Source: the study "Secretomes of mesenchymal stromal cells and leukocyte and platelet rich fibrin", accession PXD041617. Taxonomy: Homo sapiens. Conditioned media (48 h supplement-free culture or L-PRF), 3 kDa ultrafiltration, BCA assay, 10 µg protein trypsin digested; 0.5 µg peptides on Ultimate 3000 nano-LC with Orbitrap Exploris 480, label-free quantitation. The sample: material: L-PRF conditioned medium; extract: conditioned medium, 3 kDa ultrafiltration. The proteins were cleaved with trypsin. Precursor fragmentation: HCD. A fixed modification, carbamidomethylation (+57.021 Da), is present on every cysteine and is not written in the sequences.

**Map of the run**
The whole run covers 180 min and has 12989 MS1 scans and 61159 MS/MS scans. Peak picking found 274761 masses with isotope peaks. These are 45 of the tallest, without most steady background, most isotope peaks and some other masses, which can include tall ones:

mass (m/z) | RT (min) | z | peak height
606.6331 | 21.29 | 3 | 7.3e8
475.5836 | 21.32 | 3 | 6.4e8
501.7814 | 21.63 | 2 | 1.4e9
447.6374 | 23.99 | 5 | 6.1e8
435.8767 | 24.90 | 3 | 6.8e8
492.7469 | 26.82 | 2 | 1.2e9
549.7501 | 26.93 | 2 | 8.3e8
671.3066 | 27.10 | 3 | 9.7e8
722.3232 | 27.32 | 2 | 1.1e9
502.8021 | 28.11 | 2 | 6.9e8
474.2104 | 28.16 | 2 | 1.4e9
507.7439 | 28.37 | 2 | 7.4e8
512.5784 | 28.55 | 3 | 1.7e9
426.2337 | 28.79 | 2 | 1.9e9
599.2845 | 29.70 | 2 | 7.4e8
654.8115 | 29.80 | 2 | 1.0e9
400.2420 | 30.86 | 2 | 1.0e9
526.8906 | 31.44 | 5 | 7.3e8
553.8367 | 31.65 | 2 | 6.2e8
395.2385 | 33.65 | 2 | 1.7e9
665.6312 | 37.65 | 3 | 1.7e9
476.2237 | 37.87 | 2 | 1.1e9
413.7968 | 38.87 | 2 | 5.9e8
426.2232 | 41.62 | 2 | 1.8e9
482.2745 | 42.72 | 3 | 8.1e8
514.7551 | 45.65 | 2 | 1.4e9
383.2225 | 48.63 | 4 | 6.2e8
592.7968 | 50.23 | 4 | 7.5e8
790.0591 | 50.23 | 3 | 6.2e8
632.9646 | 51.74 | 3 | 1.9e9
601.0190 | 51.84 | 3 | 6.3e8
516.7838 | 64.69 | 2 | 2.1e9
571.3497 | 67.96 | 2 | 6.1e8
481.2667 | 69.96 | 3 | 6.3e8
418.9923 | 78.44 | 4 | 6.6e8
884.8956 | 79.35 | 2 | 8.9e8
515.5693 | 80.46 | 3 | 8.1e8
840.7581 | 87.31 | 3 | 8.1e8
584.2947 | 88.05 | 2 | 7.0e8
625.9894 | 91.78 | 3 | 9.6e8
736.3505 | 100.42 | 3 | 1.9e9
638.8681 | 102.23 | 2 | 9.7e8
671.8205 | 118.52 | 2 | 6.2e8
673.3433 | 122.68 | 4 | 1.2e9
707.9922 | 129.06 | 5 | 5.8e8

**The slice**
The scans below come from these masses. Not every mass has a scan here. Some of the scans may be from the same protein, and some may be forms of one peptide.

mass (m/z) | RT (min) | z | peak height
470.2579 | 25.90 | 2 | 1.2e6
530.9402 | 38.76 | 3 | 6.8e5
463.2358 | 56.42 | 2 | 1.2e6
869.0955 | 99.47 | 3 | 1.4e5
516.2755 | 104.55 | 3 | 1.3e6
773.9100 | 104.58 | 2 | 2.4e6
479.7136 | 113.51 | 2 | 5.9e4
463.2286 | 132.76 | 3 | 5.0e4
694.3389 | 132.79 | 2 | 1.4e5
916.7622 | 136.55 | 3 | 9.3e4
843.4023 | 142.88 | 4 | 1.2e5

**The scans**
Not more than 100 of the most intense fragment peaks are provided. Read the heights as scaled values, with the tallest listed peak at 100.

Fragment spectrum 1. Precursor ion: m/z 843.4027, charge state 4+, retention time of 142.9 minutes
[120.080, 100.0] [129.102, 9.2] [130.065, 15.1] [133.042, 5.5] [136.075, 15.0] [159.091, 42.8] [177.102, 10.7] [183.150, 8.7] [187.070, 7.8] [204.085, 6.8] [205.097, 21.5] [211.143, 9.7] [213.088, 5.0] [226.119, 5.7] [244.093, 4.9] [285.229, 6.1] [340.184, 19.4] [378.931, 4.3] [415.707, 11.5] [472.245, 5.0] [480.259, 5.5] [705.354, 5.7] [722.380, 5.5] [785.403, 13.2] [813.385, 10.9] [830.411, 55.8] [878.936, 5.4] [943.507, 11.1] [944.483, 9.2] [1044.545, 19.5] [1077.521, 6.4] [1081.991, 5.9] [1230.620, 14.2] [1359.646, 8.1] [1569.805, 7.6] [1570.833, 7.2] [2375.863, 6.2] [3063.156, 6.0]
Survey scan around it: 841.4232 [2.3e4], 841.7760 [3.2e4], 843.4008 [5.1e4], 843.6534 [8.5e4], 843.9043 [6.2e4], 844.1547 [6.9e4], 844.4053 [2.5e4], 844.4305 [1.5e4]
Fragment assignments: 120.080: imm(F); 129.102: y1-H2O; 136.075: imm(Y); 159.091: imm(W); 177.102: a2; 183.150: internal PL-CO; 187.070: internal GE; 205.097: b2; 211.143: internal PL; 244.093: internal EN; 340.184: internal PLE; 415.707: y7²⁺; 472.245: y8²⁺; 785.403: y13²⁺; 813.385: y7-NH3; 830.411: y7; 943.507: y8; 1044.545: y9; 1230.620: y10; 1359.646: y11; 1569.805: y13
Suggested sequence: FGEENIEVYHSYFWPLEWTIPSRDNNK - 90%
Source protein: Thioredoxin reductase 1, cytoplasmic (TXNRD1, Q16881)

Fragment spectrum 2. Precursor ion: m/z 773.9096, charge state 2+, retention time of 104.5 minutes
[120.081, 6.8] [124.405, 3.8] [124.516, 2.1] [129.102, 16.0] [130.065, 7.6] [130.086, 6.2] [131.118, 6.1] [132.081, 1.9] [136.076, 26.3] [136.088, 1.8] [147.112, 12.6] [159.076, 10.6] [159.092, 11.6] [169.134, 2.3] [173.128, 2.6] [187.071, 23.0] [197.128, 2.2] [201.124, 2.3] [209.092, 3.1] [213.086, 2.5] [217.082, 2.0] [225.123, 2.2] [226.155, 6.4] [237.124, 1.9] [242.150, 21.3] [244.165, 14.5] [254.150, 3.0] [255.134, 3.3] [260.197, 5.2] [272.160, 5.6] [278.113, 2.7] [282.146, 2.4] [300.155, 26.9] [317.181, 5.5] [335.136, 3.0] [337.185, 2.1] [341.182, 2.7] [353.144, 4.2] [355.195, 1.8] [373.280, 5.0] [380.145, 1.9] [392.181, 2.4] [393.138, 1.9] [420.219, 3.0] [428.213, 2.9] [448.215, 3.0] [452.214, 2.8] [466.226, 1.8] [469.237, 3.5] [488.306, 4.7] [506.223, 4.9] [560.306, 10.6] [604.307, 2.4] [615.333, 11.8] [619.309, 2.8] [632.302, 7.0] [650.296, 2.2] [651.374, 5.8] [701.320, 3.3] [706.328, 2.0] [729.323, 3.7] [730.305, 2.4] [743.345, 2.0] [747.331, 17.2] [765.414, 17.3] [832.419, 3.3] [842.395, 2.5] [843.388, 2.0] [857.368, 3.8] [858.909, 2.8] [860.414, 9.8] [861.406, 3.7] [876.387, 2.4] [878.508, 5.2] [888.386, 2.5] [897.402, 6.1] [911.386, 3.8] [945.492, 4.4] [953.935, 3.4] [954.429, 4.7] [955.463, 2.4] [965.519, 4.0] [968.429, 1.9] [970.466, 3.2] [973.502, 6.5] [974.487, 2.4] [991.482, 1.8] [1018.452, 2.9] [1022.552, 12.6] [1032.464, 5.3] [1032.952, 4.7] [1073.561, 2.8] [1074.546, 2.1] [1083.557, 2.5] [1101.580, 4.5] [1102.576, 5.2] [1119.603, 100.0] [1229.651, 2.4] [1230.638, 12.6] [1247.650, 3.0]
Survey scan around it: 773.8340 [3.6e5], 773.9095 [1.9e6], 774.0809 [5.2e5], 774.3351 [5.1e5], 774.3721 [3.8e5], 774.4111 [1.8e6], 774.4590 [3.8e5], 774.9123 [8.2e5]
Fragment assignments: 129.102: y1-H2O; 130.086: y1-NH3; 136.076: imm(Y); 147.112: y1; 159.076: a2; 173.128: internal SI-CO; 187.071: b2; 201.124: internal SI; 242.150: internal IQ; 260.197: y2; 272.160: a3; 278.113: internal NY; 282.146: b3-H2O; 300.155: b3; 355.195: internal PGSI; 373.280: y3; 392.181: internal YDL; 393.138: internal NYD; 428.213: b4; 469.237: internal PGSIN; 488.306: y4; 506.223: internal INYD; 560.306: y10²⁺; 615.333: y11-H2O²⁺; 632.302: internal PGSINY; 651.374: y5; 765.414: y6; 1022.552: y9; 1102.576: y10-NH3; 1119.603: y10; 1229.651: y11-H2O; 1230.638: y11-NH3
Suggested sequence: DAIQPGSINYDLLK - 99%
Source protein: Plastin-2 (LCP1, P13796)

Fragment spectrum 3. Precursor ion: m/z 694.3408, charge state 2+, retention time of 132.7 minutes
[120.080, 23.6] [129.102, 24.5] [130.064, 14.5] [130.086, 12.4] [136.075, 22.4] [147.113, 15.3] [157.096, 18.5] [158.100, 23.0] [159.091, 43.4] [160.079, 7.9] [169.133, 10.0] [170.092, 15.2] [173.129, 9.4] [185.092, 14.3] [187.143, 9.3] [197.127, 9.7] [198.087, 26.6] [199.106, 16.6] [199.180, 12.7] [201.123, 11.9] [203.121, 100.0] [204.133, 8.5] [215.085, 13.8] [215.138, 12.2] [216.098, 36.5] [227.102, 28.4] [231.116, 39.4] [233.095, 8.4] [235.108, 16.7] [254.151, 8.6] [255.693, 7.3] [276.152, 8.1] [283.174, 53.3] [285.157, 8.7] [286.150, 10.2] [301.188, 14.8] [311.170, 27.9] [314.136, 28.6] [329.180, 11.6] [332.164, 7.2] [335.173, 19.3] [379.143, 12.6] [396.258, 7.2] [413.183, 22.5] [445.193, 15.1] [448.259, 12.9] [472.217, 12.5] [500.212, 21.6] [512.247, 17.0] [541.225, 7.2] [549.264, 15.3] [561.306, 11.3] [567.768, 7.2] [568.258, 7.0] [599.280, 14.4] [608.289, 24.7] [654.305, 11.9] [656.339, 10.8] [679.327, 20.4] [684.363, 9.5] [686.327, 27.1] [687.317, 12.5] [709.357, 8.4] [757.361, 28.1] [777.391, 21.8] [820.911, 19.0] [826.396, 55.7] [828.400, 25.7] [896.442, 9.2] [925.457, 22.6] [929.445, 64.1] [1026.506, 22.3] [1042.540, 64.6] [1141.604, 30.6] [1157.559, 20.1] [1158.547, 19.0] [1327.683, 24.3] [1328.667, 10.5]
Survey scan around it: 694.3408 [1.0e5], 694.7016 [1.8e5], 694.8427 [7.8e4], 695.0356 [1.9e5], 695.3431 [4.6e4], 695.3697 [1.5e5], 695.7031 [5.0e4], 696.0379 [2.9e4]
Fragment assignments: 120.080: imm(F); 129.102: y1-H2O; 130.086: y1-NH3; 147.113: y1; 203.121: a2; 204.133: y2; 231.116: b2; 332.164: internal VMT; 335.173: y3; 379.143: internal FAC; 445.193: b4-H2O; 448.259: y4; 608.289: y5; 679.327: y6; 826.396: y7; 925.457: y8; 1026.506: y9; 1157.559: y10
Suggested sequence: MVMTVFACLMGK - 90%
Source protein: Plastin-2 (LCP1, P13796) (or a close relative)

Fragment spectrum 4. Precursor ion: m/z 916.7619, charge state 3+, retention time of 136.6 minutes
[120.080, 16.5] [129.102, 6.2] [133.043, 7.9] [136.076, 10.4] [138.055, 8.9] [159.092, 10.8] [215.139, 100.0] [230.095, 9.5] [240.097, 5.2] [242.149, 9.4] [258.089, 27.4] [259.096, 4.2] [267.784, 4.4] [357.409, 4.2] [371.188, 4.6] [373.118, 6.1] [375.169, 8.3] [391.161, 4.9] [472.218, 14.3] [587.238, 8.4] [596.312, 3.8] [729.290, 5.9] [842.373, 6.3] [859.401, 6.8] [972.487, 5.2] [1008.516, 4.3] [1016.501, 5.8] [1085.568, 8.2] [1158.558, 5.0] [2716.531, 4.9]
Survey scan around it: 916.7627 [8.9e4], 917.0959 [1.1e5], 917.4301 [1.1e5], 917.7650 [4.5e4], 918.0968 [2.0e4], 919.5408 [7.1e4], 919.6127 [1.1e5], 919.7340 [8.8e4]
Fragment assignments: 120.080: imm(F); 133.043: imm(C(cam)); 159.092: imm(W); 215.139: y2; 230.095: internal PC-CO; 242.149: b2; 258.089: internal PC; 371.188: b3; 373.118: internal DPC; 375.169: y3; 391.161: internal FQD; 472.218: y4; 587.238: y5; 842.373: b7-NH3; 859.401: b7; 972.487: b8; 1085.568: b9
Suggested sequence: LQETSNWLLSQQQADGSFQDPCPV - 90%
Source protein: Complement C4-A (C4A, P0C0L4)

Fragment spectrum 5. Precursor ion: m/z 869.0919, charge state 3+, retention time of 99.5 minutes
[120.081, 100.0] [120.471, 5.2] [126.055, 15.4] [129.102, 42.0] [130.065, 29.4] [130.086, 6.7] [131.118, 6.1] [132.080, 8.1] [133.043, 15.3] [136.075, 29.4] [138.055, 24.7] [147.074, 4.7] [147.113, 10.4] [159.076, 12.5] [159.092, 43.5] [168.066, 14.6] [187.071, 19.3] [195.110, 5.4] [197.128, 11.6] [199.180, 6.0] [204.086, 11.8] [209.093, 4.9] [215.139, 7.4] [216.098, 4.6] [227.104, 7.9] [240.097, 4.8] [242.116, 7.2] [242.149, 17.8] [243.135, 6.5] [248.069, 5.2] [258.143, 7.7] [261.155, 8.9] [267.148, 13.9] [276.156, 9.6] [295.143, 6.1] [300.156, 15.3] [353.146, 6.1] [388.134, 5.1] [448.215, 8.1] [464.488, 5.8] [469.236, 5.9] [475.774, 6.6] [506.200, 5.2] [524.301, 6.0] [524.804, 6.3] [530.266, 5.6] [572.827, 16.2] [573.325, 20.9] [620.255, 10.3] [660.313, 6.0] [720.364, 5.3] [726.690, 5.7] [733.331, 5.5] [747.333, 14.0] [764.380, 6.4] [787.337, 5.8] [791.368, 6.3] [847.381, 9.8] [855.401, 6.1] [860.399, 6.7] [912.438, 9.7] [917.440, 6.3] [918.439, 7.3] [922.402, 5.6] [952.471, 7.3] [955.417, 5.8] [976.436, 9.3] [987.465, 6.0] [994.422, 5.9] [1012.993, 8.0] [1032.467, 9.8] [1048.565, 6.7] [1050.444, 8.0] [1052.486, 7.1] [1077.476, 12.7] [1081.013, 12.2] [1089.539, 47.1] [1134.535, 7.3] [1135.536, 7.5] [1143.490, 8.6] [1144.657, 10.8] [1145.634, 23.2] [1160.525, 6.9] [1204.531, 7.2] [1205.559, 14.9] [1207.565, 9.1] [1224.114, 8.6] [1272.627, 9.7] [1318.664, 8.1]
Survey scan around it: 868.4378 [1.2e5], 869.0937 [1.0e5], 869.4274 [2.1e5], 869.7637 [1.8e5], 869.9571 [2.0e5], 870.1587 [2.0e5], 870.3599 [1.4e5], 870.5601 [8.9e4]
Against scan 2, the neutral mass is about 1058.45 Da heavier. Shared peaks include that scan's b2, b3 and y1. Shifted by that mass, divided by the ion's charge: that scan's y2 to 1318.664 (y11 here), y10²⁺ to 1089.539 (y19²⁺ here).
Fragment assignments: 129.102: y1-H2O; 130.086: y1-NH3; 136.075: imm(Y); 147.113: y1; 159.076: a2; 187.071: b2; 242.116: internal PGS; 258.143: y2-H2O; 276.156: y2; 300.156: b3; 506.200: y4; 620.255: y5; 733.331: y6; 764.380: b8-H2O; 847.381: y7; 855.401: y14²⁺; 912.438: y15²⁺; 976.436: y8; 1077.476: y9; 1081.013: y19-NH3²⁺; 1089.539: y19²⁺; 1205.559: y10; 1318.664: y11
Suggested sequence: DAIQPGSINYDLLKTENLNDDEK - 99%
Source protein: Plastin-2 (LCP1, P13796)

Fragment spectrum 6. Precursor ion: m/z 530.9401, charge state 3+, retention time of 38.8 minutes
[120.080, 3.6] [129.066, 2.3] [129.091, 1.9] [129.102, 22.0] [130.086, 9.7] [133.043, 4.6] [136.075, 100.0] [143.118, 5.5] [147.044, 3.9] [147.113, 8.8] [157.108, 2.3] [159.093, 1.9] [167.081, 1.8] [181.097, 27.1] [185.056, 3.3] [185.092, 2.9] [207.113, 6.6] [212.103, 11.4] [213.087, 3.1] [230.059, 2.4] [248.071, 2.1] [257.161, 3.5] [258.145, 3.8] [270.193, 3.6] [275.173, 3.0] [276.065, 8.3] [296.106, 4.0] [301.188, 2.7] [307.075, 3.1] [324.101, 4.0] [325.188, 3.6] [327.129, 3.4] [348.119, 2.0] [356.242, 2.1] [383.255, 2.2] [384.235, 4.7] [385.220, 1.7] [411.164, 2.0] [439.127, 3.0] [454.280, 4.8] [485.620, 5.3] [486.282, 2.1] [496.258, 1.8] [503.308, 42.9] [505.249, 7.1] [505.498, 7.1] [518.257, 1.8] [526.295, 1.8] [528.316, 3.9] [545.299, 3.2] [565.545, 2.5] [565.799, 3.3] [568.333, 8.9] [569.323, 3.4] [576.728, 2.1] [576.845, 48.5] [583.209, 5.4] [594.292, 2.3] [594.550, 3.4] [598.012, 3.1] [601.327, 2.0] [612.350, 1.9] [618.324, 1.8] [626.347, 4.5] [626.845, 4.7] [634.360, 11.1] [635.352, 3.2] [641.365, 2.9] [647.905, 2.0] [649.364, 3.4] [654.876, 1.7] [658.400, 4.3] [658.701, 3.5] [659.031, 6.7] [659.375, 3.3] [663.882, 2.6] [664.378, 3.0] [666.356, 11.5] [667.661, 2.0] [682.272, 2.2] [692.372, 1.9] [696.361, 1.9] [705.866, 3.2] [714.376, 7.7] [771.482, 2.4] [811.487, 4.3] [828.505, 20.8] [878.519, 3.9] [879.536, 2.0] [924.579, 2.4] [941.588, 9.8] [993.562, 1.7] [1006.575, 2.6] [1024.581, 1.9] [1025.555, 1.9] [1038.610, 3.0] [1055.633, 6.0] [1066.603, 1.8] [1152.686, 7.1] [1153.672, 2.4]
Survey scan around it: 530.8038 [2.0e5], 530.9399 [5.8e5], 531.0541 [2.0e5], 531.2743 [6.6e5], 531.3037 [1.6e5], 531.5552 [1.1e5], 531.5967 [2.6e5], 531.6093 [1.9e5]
Fragment assignments: 129.102: y1-H2O; 130.086: y1-NH3; 133.043: imm(C(cam)); 136.075: imm(Y); 147.113: y1; 185.092: internal DP-CO; 212.103: internal PN; 213.087: internal DP; 248.071: internal CD-CO; 257.161: y2-H2O; 258.145: y2-NH3; 270.193: internal LR; 275.173: y2; 276.065: internal CD; 296.106: a2; 324.101: b2; 325.188: internal PNL; 327.129: internal DPN; 384.235: internal RVQ; 385.220: y3-H2O; 439.127: b3; 528.316: y9²⁺; 568.333: y10-NH3²⁺; 576.845: y10²⁺; 634.360: y11²⁺; 658.400: y5; 705.866: y12-NH3²⁺; 714.376: y12²⁺; 771.482: y6; 811.487: y7-NH3; 828.505: y7; 941.588: y8; 1038.610: y9-NH3; 1055.633: y9; 1152.686: y10
Suggested sequence: YCDPNLGLRVQQK - 99%
Source protein: Tumor necrosis factor receptor superfamily member 5 (CD40, P25942)

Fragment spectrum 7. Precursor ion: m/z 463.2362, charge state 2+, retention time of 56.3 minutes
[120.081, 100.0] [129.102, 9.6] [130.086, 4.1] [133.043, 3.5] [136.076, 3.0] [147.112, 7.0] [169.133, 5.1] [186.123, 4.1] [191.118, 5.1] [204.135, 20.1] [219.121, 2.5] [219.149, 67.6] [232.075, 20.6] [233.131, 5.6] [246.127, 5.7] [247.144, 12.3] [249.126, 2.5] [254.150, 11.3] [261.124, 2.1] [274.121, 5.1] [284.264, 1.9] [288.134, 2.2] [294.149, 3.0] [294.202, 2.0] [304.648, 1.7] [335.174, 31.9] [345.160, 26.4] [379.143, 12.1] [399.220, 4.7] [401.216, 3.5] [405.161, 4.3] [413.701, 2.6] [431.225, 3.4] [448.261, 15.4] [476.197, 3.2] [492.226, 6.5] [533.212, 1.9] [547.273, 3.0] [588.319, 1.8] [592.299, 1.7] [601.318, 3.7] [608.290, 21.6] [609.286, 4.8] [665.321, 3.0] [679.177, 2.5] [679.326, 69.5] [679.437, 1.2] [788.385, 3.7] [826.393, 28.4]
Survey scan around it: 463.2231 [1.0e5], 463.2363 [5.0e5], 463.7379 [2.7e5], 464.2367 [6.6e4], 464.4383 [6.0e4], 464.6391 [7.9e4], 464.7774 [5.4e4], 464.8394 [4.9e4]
Against scan 3, the neutral mass is about 462.21 Da lighter. The peaks in common include that scan's y1, y2, y3, y4, y5, y6 and y7.
Fragment assignments: 120.081: imm(F); 129.102: y1-H2O; 130.086: y1-NH3; 133.043: imm(C(cam)); 147.112: y1; 186.123: y2-H2O; 204.135: y2; 219.149: a2; 232.075: internal AC; 246.127: internal CL-CO; 247.144: b2; 274.121: internal CL; 304.648: y5²⁺; 335.174: y3; 345.160: internal ACL; 379.143: internal FAC; 405.161: internal CLM; 413.701: y7²⁺; 448.261: y4; 476.197: internal ACLM; 492.226: internal FACL; 608.290: y5; 679.326: y6; 826.393: y7
Suggested sequence: VFACLMGK - 99%
Source protein: Plastin-2 (LCP1, P13796) (or a close relative)

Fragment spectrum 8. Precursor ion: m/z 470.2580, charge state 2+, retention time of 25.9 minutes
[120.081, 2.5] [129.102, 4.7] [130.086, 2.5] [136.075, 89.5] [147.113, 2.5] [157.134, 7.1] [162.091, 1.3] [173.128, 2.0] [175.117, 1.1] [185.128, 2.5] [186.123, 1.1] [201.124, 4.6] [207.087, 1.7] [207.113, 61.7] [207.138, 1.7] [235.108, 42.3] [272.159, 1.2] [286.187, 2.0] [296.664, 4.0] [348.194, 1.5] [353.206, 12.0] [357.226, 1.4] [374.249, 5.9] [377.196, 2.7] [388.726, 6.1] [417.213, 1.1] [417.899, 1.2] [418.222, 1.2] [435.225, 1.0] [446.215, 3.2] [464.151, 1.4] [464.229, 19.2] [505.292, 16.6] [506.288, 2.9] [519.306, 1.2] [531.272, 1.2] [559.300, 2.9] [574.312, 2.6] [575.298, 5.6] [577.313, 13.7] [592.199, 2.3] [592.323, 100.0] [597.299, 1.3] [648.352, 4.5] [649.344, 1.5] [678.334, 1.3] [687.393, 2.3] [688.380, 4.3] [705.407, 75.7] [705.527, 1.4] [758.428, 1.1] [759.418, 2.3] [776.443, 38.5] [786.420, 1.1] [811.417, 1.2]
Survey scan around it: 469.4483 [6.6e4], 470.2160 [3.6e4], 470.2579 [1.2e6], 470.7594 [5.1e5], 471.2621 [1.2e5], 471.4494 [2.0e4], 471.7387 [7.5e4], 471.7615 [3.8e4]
Fragment assignments: 129.102: y1-H2O; 130.086: y1-NH3; 136.075: imm(Y); 147.113: y1; 157.134: internal AI-CO; 173.128: internal IS-CO; 185.128: internal AI; 201.124: internal IS; 207.113: a2; 235.108: b2; 272.159: internal AIS; 286.187: y2-NH3; 296.664: y5²⁺; 348.194: b3; 353.206: y6²⁺; 357.226: y3-NH3; 374.249: y3; 388.726: y7²⁺; 417.213: b4-H2O; 435.225: b4; 446.215: internal SMAR; 505.292: y4; 574.312: y5-H2O; 575.298: y5-NH3; 592.323: y5; 687.393: y6-H2O; 688.380: y6-NH3; 705.407: y6; 758.428: y7-H2O; 759.418: y7-NH3; 776.443: y7
Suggested sequence: YAISMARK - 99%
Source protein: Plastin-2 (LCP1, P13796)

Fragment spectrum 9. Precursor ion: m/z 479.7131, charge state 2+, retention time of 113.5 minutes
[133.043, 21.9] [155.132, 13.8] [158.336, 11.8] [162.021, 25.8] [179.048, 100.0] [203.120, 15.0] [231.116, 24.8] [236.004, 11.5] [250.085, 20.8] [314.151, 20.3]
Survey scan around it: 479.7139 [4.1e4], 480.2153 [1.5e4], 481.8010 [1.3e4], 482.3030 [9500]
Fragment assignments: 133.043: imm(C(cam)); 179.048: y1; 203.120: a2; 231.116: b2; 250.085: y2
Suggested sequence: MVMTVFAC - 65%
Source protein: Plastin-2 (LCP1, P13796) (or a close relative), if the peptide is right

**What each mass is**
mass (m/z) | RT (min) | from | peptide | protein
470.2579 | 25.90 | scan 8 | YAISMARK | LCP1
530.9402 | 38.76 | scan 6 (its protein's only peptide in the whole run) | YCDPNLGLRVQQK | CD40 (rests on one peptide)
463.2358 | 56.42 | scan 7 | VFACLMGK | LCP1 (or a close relative)
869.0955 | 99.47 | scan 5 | DAIQPGSINYDLLKTENLNDDEK | LCP1
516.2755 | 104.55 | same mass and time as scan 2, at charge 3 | DAIQPGSINYDLLK | LCP1
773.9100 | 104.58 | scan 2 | DAIQPGSINYDLLK | LCP1
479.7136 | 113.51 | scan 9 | MVMTVFAC (uncertain) | LCP1 (or a close relative), if the peptide is right
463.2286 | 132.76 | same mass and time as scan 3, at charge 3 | MVMTVFACLMGK | LCP1 (or a close relative)
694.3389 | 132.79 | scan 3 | MVMTVFACLMGK | LCP1 (or a close relative)
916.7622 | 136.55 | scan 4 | LQETSNWLLSQQQADGSFQDPCPV | C4A
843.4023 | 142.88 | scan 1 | FGEENIEVYHSYFWPLEWTIPSRDNNK | TXNRD1

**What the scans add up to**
- Scans 2, 3, 5, 7 and 8: 5 peptides of Plastin-2 (LCP1, P13796). These scans cover residues 557-579, 585-592 and 611-622 of its 627 residues. 2 of the peptides could also come from a close relative. Scan 9 may belong here too.